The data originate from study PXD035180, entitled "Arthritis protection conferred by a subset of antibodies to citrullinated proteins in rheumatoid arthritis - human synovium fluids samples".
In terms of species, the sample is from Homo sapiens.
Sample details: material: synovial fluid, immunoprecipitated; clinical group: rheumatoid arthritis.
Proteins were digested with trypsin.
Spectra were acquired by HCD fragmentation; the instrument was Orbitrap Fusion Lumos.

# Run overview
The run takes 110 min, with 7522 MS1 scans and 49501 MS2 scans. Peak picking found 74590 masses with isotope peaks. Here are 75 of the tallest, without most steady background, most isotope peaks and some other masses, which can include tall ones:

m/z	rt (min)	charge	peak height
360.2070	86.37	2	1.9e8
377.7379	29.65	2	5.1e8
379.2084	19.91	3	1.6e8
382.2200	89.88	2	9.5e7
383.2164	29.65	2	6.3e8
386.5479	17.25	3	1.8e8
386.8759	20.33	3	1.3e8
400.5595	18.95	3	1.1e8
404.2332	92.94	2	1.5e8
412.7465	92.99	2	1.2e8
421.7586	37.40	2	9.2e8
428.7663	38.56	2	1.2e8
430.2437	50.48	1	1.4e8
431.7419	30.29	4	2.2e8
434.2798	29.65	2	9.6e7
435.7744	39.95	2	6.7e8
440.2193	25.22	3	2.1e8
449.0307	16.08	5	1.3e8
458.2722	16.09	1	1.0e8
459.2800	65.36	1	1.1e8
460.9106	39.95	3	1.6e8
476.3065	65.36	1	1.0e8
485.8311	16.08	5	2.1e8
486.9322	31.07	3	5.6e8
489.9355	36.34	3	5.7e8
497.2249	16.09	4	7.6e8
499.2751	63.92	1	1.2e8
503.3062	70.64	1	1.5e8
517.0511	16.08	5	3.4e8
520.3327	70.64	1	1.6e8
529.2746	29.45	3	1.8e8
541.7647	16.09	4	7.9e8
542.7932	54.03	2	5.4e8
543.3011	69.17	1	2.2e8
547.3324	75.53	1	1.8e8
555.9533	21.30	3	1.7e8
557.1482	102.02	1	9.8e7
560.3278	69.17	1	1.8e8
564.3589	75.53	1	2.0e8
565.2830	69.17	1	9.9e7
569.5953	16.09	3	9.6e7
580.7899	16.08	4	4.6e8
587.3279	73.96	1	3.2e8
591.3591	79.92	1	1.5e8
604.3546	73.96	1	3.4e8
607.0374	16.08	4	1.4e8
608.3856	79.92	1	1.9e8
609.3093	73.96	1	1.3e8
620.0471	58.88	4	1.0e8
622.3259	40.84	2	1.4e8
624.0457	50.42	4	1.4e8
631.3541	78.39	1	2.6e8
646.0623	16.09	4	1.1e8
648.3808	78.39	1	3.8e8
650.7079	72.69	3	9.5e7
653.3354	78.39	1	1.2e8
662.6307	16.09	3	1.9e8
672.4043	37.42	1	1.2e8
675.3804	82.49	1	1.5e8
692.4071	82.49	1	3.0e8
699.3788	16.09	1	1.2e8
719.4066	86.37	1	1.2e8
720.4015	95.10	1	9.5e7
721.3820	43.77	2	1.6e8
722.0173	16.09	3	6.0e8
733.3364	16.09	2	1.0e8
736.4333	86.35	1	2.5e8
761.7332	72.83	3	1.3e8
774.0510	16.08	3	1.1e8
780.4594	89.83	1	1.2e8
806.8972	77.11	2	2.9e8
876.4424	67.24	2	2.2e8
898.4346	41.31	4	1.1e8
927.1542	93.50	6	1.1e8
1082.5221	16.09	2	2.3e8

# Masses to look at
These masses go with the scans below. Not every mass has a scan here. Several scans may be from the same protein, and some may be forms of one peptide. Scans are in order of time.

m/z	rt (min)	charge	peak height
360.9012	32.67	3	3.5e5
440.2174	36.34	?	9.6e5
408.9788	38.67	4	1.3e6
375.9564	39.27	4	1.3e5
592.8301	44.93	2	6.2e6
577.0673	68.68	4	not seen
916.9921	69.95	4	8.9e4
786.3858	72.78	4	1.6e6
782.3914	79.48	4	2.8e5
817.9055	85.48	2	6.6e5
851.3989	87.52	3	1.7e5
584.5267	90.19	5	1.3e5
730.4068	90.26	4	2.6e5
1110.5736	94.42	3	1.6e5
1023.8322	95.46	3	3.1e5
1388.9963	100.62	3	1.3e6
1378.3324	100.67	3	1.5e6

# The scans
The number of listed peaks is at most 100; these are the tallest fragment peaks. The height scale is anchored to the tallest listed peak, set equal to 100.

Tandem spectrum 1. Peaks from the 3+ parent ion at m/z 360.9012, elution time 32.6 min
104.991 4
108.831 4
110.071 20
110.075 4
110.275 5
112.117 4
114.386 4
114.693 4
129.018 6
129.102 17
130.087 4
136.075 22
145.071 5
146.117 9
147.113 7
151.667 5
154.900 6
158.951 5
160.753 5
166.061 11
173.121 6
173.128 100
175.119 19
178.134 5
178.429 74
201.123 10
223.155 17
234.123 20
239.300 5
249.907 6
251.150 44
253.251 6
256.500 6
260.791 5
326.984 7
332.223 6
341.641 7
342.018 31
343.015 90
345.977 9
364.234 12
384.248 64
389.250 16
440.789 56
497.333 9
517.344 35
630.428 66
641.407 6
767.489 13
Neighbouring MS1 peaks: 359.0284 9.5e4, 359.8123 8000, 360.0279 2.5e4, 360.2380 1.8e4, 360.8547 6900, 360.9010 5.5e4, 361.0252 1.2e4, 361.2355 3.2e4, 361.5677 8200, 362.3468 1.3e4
Best match: SLLHLKTIR
How sure: very strong, 99%
Fragment assignments: 110.071 is imm H; 173.128 is a2; 175.119 is y1; 201.123 is b2; 223.155 is int(LH-CO); 251.150 is int(LH); 256.500 is y6+++; 364.234 is int(LLH); 384.248 is y6++; 389.250 is y3; 440.789 is y7++; 497.333 is y8++; 517.344 is y4; 630.428 is y5; 767.489 is y6

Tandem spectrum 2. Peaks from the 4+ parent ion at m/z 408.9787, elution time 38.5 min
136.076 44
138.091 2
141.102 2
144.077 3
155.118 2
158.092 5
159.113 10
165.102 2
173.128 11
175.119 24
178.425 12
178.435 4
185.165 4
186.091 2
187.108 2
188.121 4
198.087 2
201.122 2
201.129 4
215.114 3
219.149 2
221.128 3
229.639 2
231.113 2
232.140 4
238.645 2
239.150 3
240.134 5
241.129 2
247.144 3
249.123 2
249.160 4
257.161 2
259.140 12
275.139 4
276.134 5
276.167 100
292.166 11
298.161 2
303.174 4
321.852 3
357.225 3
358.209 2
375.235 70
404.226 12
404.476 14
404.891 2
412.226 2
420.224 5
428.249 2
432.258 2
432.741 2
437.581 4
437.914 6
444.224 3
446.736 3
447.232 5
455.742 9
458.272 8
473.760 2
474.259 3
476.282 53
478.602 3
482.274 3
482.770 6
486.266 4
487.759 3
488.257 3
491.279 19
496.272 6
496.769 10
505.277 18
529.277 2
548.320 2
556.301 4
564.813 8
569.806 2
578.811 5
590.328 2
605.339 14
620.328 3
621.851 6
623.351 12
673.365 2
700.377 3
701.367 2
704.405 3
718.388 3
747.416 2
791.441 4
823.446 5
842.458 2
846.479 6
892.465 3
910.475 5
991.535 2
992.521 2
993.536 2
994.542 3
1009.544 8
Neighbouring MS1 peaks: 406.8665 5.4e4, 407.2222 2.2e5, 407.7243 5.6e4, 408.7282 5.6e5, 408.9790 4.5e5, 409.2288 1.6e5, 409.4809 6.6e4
Best match: YKQKFQSVFTVTR picked at isotope +1
How sure: strong, 90%
Fragment assignments: 136.076 is imm Y; 158.092 is y1-NH3; 159.113 is int(SV-CO); 173.128 is int(TV-CO); 175.119 is y1; 187.108 is int(SV); 188.121 is y3++; 201.122 is int(TV); 219.149 is int(VF-CO); 221.128 is int(FT-CO); 229.639 is y4-H2O++; 231.113 is int(FT-H2O); 238.645 is y4++; 247.144 is int(VF); 249.123 is int(FT); 257.161 is int(KQ); 259.140 is y2-NH3; 275.139 is b2-NH3; 276.134 is int(FQ); 276.167 is y2; 292.166 is b2; 303.174 is y5-H2O++; 357.225 is y3-H2O; 358.209 is y3-NH3; 375.235 is y3; 404.226 is p-H2O++++; 404.476 is p-H2O++++ M+1; 404.891 is y10+++; 412.226 is b6++; 420.224 is b3; 446.736 is b7-H2O++; 447.232 is b7-NH3++; 455.742 is b7++; 458.272 is y4-H2O; 476.282 is y4; 496.272 is b8-H2O++; 496.769 is b8-H2O++ M+1; 505.277 is b8++; 548.320 is b4; 569.806 is b9-H2O++; 578.811 is b9++; 605.339 is y5-H2O; 620.328 is b10-H2O++; 623.351 is y5; 704.405 is y6-H2O; 791.441 is y7-H2O; 823.446 is b6; 892.465 is b7-H2O; 910.475 is b7; 991.535 is b8-H2O; 992.521 is b8-NH3; 1009.544 is b8

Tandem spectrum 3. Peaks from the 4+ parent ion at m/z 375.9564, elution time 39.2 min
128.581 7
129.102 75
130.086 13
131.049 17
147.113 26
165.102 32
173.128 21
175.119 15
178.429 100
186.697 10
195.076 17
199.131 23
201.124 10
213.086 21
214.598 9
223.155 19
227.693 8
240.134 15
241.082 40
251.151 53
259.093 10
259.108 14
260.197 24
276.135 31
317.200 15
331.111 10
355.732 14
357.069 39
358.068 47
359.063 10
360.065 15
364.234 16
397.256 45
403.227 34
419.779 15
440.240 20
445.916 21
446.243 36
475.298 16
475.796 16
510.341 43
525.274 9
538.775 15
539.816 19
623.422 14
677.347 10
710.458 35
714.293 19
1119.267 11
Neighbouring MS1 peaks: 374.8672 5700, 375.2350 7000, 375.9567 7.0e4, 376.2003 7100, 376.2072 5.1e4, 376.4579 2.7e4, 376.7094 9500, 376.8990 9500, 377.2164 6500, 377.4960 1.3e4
Best match: FQEEEKSLLHLK
How sure: very strong, 99%
Fragment assignments: 129.102 is y1-H2O; 130.086 is y1-NH3; 147.113 is y1; 199.131 is y3++; 259.108 is b2-NH3; 260.197 is y2; 276.135 is b2; 355.732 is y6++; 364.234 is int(LLH); 397.256 is y3; 419.779 is y7++; 475.298 is y8-H2O++; 475.796 is y8-H2O++ M+1; 510.341 is y4; 539.816 is y9-H2O++; 623.422 is y5; 710.458 is y6

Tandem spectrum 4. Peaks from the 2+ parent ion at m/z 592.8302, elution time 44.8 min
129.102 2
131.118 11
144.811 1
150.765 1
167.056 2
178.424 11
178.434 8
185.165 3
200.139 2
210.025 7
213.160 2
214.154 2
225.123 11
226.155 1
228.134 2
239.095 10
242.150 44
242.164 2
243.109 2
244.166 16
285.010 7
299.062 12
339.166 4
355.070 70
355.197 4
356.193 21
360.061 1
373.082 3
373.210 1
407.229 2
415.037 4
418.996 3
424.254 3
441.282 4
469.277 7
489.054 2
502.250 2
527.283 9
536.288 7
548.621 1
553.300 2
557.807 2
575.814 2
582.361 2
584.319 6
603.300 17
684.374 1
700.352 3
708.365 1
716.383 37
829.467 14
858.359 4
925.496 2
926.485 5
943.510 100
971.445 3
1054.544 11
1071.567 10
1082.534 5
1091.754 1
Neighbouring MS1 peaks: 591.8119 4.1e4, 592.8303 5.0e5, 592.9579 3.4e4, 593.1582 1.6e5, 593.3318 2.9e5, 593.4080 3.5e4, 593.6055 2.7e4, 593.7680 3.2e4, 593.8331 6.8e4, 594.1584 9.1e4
Best match: IQNILTEEPK
How sure: very strong, 99%
Fragment assignments: 129.102 is y1-H2O; 200.139 is int(NI-CO); 214.154 is a2; 225.123 is b2-NH3; 226.155 is y2-H2O; 228.134 is int(NI); 242.150 is b2; 243.109 is int(QN); 244.166 is y2; 339.166 is b3-NH3; 355.197 is y3-H2O; 356.193 is b3; 373.210 is y3; 441.282 is a4; 469.277 is b4; 502.250 is y4; 527.283 is y9-H2O++; 536.288 is y9++; 582.361 is b5; 584.319 is p-NH3++; 603.300 is y5; 716.383 is y6; 829.467 is y7; 925.496 is y8-H2O; 926.485 is y8-NH3; 943.510 is y8; 1054.544 is y9-NH3; 1071.567 is y9

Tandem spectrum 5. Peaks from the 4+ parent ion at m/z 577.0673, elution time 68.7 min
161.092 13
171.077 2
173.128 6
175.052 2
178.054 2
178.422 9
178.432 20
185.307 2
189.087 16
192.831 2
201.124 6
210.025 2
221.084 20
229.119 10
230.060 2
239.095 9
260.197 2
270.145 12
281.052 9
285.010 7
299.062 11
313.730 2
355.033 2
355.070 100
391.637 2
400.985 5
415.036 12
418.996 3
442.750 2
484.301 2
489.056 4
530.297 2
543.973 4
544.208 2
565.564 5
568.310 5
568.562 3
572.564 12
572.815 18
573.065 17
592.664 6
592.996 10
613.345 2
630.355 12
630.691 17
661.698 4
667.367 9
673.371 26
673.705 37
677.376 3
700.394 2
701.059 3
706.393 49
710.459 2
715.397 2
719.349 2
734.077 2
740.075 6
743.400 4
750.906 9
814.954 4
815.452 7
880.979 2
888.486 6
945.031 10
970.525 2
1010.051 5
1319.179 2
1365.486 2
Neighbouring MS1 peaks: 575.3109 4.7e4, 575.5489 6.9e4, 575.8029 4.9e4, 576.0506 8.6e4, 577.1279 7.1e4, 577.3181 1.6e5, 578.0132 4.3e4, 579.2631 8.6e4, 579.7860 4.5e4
Best match: STVELFKFQEEEKSLLHLK
How sure: very strong, 99%
Fragment assignments: 161.092 is a2; 171.077 is b2-H2O; 189.087 is b2; 260.197 is y2; 270.145 is b3-H2O; 484.301 is y8++; 572.564 is p-H2O++++; 572.815 is p-NH3++++; 573.065 is p-NH3++++ M+1; 592.664 is y14+++; 592.996 is y14+++ M+1; 613.345 is y10++; 630.355 is y15+++; 630.691 is y15+++ M+1; 673.371 is y16+++; 673.705 is y16+++ M+1; 677.376 is y11++; 706.393 is y17+++; 710.459 is y6; 740.075 is y18+++; 750.906 is y12++; 814.954 is y13++; 815.452 is y13++ M+1; 888.486 is y14++; 945.031 is y15++

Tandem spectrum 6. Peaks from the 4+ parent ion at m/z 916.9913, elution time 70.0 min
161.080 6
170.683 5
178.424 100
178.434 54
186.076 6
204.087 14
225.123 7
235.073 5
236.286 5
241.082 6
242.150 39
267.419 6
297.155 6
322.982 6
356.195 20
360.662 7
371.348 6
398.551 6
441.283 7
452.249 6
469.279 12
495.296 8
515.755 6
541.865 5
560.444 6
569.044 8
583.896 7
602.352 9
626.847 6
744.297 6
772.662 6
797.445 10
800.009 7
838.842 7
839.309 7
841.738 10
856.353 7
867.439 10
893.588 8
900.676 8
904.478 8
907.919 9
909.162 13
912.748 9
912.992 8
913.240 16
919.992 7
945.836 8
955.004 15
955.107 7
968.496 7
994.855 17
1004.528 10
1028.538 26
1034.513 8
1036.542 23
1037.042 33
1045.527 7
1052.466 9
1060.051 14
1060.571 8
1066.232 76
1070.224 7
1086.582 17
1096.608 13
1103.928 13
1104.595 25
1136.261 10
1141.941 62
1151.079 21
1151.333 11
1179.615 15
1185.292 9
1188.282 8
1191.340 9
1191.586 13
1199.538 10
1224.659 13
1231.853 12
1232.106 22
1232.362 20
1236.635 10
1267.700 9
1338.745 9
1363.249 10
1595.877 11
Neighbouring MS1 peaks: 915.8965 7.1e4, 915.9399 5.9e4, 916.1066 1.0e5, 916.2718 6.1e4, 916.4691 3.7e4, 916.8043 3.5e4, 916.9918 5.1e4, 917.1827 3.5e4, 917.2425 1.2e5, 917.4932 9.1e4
Against scan 4, this peptide measures about 2480.29 Da heavier. Recurring here: that scan's b2, b3 and b4.
Best match: IQNILTEEPKVTQVYAENGTVLQGSTVASVYKGK
How sure: strong, 90%
Fragment assignments: 225.123 is b2-NH3; 242.150 is b2; 356.195 is b3; 441.283 is a4; 452.249 is b4-NH3; 469.279 is b4; 495.296 is y4; 797.445 is b14++; 912.748 is p-NH3++++; 912.992 is p-NH3++++ M+1; 913.240 is p-NH3++++ M+2; 955.004 is y19++; 994.855 is y28+++; 1028.538 is y29+++; 1036.542 is y20++; 1037.042 is y20++ M+1; 1066.232 is y30+++; 1096.608 is y11; 1103.928 is y31+++; 1141.941 is y32+++; 1224.659 is y12

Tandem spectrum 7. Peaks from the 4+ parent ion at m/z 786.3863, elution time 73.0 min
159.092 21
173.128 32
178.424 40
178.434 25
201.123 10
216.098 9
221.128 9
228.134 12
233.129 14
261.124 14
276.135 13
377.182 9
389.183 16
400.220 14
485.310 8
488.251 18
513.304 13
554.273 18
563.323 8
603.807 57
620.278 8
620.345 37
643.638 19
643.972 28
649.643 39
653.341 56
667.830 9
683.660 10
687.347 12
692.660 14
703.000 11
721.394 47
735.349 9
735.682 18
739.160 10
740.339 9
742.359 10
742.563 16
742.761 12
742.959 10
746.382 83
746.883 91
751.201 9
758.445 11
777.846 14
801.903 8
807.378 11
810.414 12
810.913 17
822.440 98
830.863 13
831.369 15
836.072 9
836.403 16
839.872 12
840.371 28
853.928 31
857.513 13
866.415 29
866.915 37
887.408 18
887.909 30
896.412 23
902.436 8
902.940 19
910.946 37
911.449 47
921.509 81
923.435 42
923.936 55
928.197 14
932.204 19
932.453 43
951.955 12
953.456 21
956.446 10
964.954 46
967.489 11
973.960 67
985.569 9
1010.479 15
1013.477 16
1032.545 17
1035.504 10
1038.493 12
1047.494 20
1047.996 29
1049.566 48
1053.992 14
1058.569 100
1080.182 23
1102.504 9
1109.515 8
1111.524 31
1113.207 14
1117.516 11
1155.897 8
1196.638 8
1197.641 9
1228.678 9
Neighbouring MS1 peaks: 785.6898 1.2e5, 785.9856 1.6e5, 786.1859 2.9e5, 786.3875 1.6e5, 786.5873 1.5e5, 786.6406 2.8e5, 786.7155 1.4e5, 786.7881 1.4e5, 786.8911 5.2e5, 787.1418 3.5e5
Best match: ERAQKVVTFC(cam)DYAYNTFQVTTGGM(ox)VLK
How sure: strong, 90%
Fragment assignments: 216.098 is int(TGG); 377.182 is int(TFQ); 563.323 is y5; 620.345 is y6; 649.643 is b16+++; 667.830 is b11++; 721.394 is y7; 758.445 is y8-CH4SO; 822.440 is y8; 857.513 is y9-CH4SO; 866.415 is b14++; 866.915 is b14++ M+1; 921.509 is y9; 923.435 is b15++; 923.936 is b15++ M+1; 953.456 is y17-H2O++; 964.954 is b16-H2O++; 973.960 is b16++; 985.569 is y10-CH4SO; 1032.545 is y10-NH3; 1038.493 is b17-H2O++; 1047.494 is b17++; 1047.996 is b17++ M+1; 1049.566 is y10; 1111.524 is b18++; 1196.638 is y11; 1197.641 is y11 M+1

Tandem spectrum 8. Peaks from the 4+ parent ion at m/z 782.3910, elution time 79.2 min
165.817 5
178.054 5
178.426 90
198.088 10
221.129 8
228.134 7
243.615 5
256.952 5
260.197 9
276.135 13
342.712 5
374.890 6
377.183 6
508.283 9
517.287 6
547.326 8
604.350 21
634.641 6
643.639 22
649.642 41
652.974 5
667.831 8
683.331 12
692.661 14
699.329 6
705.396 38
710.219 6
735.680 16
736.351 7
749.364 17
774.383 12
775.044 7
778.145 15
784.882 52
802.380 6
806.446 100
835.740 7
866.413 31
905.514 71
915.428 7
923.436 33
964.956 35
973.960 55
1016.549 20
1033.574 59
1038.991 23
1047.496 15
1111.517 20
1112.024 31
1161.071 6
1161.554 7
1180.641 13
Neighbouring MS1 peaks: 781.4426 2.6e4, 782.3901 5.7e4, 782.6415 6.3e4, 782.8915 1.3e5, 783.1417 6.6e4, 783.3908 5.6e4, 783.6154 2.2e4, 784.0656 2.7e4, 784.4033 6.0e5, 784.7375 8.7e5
Compared with scan 7, the neutral mass is about 15.98 Da lighter. The peaks in common include that scan's b11++, b14++, b15++, b16++, b16+++, b17++ and b18++. Moved by the same mass: that scan's y6 to 604.350, y7 to 705.396, y8 to 806.446, y9 to 905.514, y10 to 1033.574.
Best match: ERAQKVVTFC(cam)DYAYNTFQVTTGGMVLK
How sure: very strong, 99%
Fragment assignments: 228.134 is int(QV); 260.197 is y2; 276.135 is int(FQ); 377.183 is int(TFQ); 508.283 is y10-H2O++; 517.287 is y10++; 547.326 is y5; 604.350 is y6; 649.642 is b16+++; 667.831 is b11++; 705.396 is y7; 749.364 is b12++; 784.882 is b13++; 806.446 is y8; 866.413 is b14++; 905.514 is y9; 923.436 is b15++; 964.956 is b16-H2O++; 973.960 is b16++; 1016.549 is y10-NH3; 1033.574 is y10; 1047.496 is b17++; 1111.517 is b18++; 1112.024 is b18++ M+1; 1180.641 is y11

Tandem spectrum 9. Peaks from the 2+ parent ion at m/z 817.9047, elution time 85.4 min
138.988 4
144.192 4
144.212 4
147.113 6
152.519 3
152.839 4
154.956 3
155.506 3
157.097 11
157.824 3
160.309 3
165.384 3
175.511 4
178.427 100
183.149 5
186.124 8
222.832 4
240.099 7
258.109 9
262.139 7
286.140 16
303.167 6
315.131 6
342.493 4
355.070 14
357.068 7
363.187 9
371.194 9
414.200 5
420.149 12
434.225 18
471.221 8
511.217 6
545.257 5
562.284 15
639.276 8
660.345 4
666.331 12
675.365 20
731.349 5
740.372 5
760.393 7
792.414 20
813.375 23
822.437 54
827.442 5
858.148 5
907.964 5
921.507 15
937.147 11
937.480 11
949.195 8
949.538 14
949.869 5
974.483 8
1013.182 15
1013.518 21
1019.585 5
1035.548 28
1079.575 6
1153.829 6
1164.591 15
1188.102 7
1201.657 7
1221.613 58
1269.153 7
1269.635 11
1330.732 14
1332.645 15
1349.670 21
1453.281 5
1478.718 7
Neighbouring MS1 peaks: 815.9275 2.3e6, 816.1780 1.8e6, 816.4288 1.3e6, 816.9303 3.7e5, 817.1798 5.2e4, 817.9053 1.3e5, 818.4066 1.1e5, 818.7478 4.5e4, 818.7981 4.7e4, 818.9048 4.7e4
Best match: (carb)-LEQGENVFLQATDK
How sure: strong, 85%
Close rivals: other - very weak, 15%
Fragment assignments: 147.113 is y1; 157.097 is b1; 240.099 is int(EQ-H2O); 258.109 is int(EQ); 262.139 is y2; 286.140 is b2; 315.131 is int(EQG); 363.187 is y3; 414.200 is b3; 434.225 is y4; 471.221 is b4; 545.257 is y5-NH3; 562.284 is y5; 666.331 is y12-H2O++; 675.365 is y6; 731.349 is y13-NH3++; 813.375 is b7; 822.437 is y7; 921.507 is y8; 1035.548 is y9; 1164.591 is y10; 1221.613 is y11; 1332.645 is y12-NH3; 1349.670 is y12; 1478.718 is y13

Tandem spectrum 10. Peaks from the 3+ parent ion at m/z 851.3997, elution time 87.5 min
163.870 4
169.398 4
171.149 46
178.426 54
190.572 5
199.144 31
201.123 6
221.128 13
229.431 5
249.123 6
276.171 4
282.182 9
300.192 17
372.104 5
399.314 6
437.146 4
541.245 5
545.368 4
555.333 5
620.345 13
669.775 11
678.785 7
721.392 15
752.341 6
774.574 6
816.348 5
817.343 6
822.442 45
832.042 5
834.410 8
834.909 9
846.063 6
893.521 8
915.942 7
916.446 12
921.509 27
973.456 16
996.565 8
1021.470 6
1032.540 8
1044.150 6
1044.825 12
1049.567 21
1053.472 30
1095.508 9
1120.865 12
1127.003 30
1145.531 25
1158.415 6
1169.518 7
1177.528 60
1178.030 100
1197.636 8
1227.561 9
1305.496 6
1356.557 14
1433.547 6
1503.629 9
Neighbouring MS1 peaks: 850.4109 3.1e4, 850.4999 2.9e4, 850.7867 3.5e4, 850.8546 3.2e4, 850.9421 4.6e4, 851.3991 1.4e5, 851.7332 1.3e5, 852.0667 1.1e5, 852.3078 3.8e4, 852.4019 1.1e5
Best match: not identified

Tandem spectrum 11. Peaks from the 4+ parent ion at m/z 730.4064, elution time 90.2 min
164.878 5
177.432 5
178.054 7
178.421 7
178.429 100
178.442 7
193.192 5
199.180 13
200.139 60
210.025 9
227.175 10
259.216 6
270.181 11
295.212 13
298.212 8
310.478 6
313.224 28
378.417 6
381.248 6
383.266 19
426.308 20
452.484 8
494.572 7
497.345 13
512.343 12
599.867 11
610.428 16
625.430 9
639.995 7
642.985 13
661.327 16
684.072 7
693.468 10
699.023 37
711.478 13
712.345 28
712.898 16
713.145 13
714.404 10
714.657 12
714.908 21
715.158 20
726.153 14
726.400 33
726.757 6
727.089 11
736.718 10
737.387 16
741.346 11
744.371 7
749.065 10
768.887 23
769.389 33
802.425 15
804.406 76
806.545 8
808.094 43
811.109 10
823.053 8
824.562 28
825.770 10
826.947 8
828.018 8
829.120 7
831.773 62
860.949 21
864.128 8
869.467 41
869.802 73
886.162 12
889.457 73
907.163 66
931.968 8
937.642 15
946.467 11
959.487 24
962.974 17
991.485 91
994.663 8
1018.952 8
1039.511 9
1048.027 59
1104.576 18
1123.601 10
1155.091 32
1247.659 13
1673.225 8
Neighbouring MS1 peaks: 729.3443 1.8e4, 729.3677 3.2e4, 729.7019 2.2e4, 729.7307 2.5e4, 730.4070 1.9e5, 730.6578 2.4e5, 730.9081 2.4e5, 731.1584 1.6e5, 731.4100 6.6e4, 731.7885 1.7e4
Best match: AKLIALTLLGM(ox)GLALFRNHQSSYQTR
How sure: very strong, 99%
Fragment assignments: 199.180 is int(LI-CO); 200.139 is b2; 227.175 is int(LI); 295.212 is b3-H2O; 298.212 is int(LIA); 313.224 is b3; 426.308 is b4; 497.345 is b5; 599.867 is b12++; 610.428 is b6; 661.327 is y17+++; 684.072 is b19+++; 693.468 is b7-H2O; 699.023 is y18+++; 711.478 is b7; 712.345 is y11++; 714.404 is p-CH4SO++++; 714.657 is p-CH4SO++++ M+1; 714.908 is p-CH4SO++++ M+2; 715.158 is p-CH4SO++++ M+3; 726.153 is p-NH3++++; 726.400 is p-NH3++++ M+1; 726.757 is b20+++; 727.089 is b20+++ M+1; 736.718 is y19+++; 741.346 is y6; 768.887 is y12++; 769.389 is y12++ M+1; 804.406 is y13++; 806.545 is b8-H2O; 808.094 is y21+++; 824.562 is b8; 831.773 is y22+++; 860.949 is y14++; 869.467 is y23+++; 869.802 is y23+++ M+1; 889.457 is y15++; 907.163 is y24+++; 937.642 is b9; 959.487 is y17-CH4SO++; 962.974 is y16++; 991.485 is y17++; 994.663 is b10; 1039.511 is y18-NH3++; 1048.027 is y18++; 1104.576 is y19++; 1155.091 is y20++

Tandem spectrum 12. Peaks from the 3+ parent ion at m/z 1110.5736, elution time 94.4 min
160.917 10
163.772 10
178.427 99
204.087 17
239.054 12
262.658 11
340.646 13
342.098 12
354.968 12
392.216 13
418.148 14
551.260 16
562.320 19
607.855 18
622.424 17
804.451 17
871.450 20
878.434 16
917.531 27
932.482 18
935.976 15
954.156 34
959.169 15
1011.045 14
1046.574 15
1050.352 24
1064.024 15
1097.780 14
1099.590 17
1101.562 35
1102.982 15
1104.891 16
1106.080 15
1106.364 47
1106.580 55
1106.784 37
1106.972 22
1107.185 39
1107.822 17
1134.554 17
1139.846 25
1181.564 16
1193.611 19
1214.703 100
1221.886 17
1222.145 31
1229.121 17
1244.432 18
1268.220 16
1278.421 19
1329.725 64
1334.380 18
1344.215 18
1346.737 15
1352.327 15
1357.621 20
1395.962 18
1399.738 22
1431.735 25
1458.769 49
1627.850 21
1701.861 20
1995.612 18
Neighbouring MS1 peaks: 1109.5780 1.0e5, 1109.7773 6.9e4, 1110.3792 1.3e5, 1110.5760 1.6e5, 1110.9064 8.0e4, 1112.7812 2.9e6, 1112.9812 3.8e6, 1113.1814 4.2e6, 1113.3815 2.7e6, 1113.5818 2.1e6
Best match: SFNPNSPGKILLMDLNEEDPTVLELGITGSK picked at isotope +1
How sure: strong, 90%
Fragment assignments: 392.216 is y4; 562.320 is y6; 607.855 is y12++; 804.451 is y8; 871.450 is b16++; 917.531 is y9; 935.976 is b17++; 1214.703 is y12; 1329.725 is y13; 1399.738 is b13; 1458.769 is y14; 1627.850 is b15; 1701.861 is y16

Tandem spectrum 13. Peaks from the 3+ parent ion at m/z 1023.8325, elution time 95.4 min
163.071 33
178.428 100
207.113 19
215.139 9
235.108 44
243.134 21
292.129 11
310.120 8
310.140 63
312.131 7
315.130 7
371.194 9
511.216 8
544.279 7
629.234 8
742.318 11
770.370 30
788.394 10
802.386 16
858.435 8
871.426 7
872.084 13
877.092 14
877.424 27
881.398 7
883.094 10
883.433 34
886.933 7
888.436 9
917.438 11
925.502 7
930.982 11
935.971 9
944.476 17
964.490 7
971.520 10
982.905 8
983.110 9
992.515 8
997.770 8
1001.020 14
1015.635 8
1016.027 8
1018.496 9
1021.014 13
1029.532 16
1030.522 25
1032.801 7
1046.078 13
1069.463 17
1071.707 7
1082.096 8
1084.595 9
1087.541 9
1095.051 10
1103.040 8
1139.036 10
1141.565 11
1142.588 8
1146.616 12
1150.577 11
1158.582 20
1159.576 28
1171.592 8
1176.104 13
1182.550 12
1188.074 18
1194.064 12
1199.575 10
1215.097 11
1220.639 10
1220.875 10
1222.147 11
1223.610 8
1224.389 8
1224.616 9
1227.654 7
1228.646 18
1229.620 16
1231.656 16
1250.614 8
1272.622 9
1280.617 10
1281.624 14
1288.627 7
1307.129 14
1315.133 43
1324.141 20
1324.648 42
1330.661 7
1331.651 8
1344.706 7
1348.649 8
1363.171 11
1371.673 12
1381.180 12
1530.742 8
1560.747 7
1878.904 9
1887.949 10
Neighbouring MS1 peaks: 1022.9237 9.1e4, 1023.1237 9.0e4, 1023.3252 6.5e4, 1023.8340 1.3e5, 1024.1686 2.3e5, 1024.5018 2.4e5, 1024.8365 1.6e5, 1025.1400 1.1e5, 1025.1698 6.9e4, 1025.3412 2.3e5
Best match: LEQGENVFLQATDKNSLLGMEGANSIFSG
How sure: very strong, 99%
Fragment assignments: 163.071 is y2; 215.139 is a2; 243.134 is b2; 292.129 is y3-H2O; 310.140 is y3; 315.130 is int(EQG); 371.194 is b3; 770.370 is b7; 881.398 is y9; 917.438 is b8; 935.971 is b17-NH3++; 944.476 is b17++; 992.515 is b18-NH3++; 1001.020 is b18++; 1021.014 is b19-NH3++; 1029.532 is b19++; 1030.522 is b9; 1069.463 is y11; 1095.051 is b20++; 1141.565 is b10-NH3; 1150.577 is y22++; 1158.582 is b10; 1159.576 is b21++; 1182.550 is y12; 1188.074 is b22++; 1215.097 is b23-NH3++; 1223.610 is b23++; 1229.620 is b11; 1280.617 is b24++; 1315.133 is b25-H2O++; 1324.141 is b25++; 1324.648 is b25++ M+1; 1330.661 is b12; 1371.673 is b26-H2O++; 1887.949 is b17

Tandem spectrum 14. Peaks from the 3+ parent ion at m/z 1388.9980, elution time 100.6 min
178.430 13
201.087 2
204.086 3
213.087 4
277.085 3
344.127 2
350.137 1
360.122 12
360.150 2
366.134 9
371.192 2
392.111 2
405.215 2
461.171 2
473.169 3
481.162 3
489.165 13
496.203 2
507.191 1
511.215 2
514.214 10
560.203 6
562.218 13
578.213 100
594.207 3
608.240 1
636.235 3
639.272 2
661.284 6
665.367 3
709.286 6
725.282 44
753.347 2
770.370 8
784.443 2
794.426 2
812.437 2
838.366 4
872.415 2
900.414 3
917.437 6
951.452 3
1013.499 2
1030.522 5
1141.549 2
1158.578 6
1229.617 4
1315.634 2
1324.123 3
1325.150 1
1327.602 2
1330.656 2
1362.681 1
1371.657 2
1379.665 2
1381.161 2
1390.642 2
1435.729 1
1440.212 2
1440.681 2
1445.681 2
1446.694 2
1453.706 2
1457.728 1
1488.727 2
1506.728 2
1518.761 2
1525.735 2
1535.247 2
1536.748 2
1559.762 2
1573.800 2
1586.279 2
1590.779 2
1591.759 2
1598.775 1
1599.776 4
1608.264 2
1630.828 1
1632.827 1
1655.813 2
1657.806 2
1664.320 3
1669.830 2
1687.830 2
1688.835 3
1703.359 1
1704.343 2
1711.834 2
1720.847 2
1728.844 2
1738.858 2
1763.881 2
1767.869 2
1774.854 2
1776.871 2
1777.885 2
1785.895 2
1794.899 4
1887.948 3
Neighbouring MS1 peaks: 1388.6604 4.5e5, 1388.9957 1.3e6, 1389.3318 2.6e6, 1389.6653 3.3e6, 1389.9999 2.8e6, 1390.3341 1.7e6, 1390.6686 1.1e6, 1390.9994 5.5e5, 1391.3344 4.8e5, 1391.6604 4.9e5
Against scan 13, the neutral mass is about 1095.50 Da heavier. Recurring here: scan 13's b3, b7, b8, b9, b10, b11, b12 and b17.
Best match: LEQGENVFLQATDKNSLLGM(ox)EGANSIFSGFLLFPDM(ox)EA
How sure: strong, 90%
Fragment assignments: 201.087 is y2-H2O; 213.087 is int(PD); 277.085 is int(M(ox)E); 360.122 is int(PDM(ox)); 366.134 is y3; 371.192 is b3; 392.111 is int(DM(ox)E); 405.215 is int(IFSG); 481.162 is y4; 489.165 is int(PDM(ox)E); 507.191 is int(FPDM(ox)); 514.214 is y5-CH4SO; 560.203 is y5-H2O; 578.213 is y5; 661.284 is y6-CH4SO; 725.282 is y6; 753.347 is b7-NH3; 770.370 is b7; 838.366 is y7; 900.414 is b8-NH3; 917.437 is b8; 951.452 is y8; 1013.499 is b9-NH3; 1030.522 is b9; 1141.549 is b10-NH3; 1158.578 is b10; 1229.617 is b11; 1330.656 is b12; 1379.665 is b26-H2O++; 1445.681 is b13; 1446.694 is b13 M+1; 1453.706 is b27-NH3++; 1525.735 is b29-NH3++; 1573.800 is b14; 1598.775 is b30-H2O++; 1655.813 is b31-NH3++; 1664.320 is b31++; 1669.830 is b15-H2O; 1687.830 is b15; 1688.835 is b15 M+1; 1711.834 is b32-H2O++; 1720.847 is b32++; 1738.858 is y32-H2O++; 1767.869 is y17-CH4SO; 1774.854 is b16; 1785.895 is b33-NH3++; 1887.948 is b17

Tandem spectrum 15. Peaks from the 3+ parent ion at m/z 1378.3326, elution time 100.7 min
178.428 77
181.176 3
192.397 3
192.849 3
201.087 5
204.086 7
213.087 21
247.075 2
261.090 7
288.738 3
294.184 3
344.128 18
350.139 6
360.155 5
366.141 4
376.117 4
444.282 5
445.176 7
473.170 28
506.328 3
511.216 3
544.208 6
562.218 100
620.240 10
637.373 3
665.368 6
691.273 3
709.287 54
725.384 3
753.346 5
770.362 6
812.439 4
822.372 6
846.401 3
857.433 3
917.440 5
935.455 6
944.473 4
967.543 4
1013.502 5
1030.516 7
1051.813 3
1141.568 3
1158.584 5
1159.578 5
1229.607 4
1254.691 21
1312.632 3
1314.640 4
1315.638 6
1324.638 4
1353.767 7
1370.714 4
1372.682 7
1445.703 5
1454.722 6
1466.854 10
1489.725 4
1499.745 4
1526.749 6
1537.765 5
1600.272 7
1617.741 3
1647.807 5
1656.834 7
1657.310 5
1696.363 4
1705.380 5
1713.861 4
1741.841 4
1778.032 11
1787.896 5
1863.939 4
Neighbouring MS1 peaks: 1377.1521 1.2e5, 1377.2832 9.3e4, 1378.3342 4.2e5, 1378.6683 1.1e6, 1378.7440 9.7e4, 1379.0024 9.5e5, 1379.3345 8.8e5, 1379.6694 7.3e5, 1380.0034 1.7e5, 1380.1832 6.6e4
Compared with scan 14, this peptide measures about 32.00 Da lighter. Recurring here: that scan's b7, b8, b9, b10, b11 and b13.
Best match: LEQGENVFLQATDKNSLLGMEGANSIFSGFLLFPDMEA
How sure: strong, 90%
Fragment assignments: 201.087 is y2-H2O; 213.087 is int(PD); 247.075 is int(DM); 261.090 is int(ME); 344.128 is int(PDM); 350.139 is y3; 360.155 is int(FPD); 376.117 is int(DME); 473.170 is int(PDME); 544.208 is y5-H2O; 562.218 is y5; 691.273 is y6-H2O; 709.287 is y6; 753.346 is b7-NH3; 770.362 is b7; 822.372 is y7; 917.440 is b8; 935.455 is y8; 944.473 is b17++; 1013.502 is b9-NH3; 1030.516 is b9; 1141.568 is b10-NH3; 1158.584 is b10; 1159.578 is b21++; 1229.607 is b11; 1312.632 is b12-H2O; 1315.638 is b25-NH3++; 1372.682 is p-NH3+++; 1445.703 is b13; 1600.272 is y30-NH3++; 1647.807 is b31-NH3++; 1741.841 is y16-NH3

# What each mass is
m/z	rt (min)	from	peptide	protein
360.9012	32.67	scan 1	SLLHLKTIR	PON1
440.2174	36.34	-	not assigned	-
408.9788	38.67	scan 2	YKQKFQSVFTVTR picked at isotope +1	C1QC
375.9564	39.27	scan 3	FQEEEKSLLHLK	PON1
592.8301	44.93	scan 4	IQNILTEEPK	PON1
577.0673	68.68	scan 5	STVELFKFQEEEKSLLHLK	PON1
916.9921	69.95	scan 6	IQNILTEEPKVTQVYAENGTVLQGSTVASVYKGK	PON1
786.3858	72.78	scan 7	ERAQKVVTFC(cam)DYAYNTFQVTTGGM(ox)VLK	C1QB
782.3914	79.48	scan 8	ERAQKVVTFC(cam)DYAYNTFQVTTGGMVLK	C1QB
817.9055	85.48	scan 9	(carb)-LEQGENVFLQATDK	C1QB
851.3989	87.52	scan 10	not assigned	-
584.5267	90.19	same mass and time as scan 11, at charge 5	AKLIALTLLGM(ox)GLALFRNHQSSYQTR	PON1
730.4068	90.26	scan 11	AKLIALTLLGM(ox)GLALFRNHQSSYQTR	PON1
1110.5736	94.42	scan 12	SFNPNSPGKILLMDLNEEDPTVLELGITGSK picked at isotope +1	PON1
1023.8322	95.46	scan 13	LEQGENVFLQATDKNSLLGMEGANSIFSG	C1QB
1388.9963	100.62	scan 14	LEQGENVFLQATDKNSLLGM(ox)EGANSIFSGFLLFPDM(ox)EA	C1QB
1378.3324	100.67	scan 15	LEQGENVFLQATDKNSLLGMEGANSIFSGFLLFPDMEA	C1QB

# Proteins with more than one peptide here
- Scans 1, 3, 4, 5, 6, 11 and 12: 7 peptides of Serum paraoxonase/arylesterase 1 (PON1, P27169). These scans cover residues 2-27, 76-106, 139-160 and 307-340 of its 355 residues.
- Scans 7, 8, 9, 13, 14 and 15: 4 peptides of Complement C1q subcomponent subunit B (C1QB, P02746). These scans cover residues 189-253 of its 253 residues.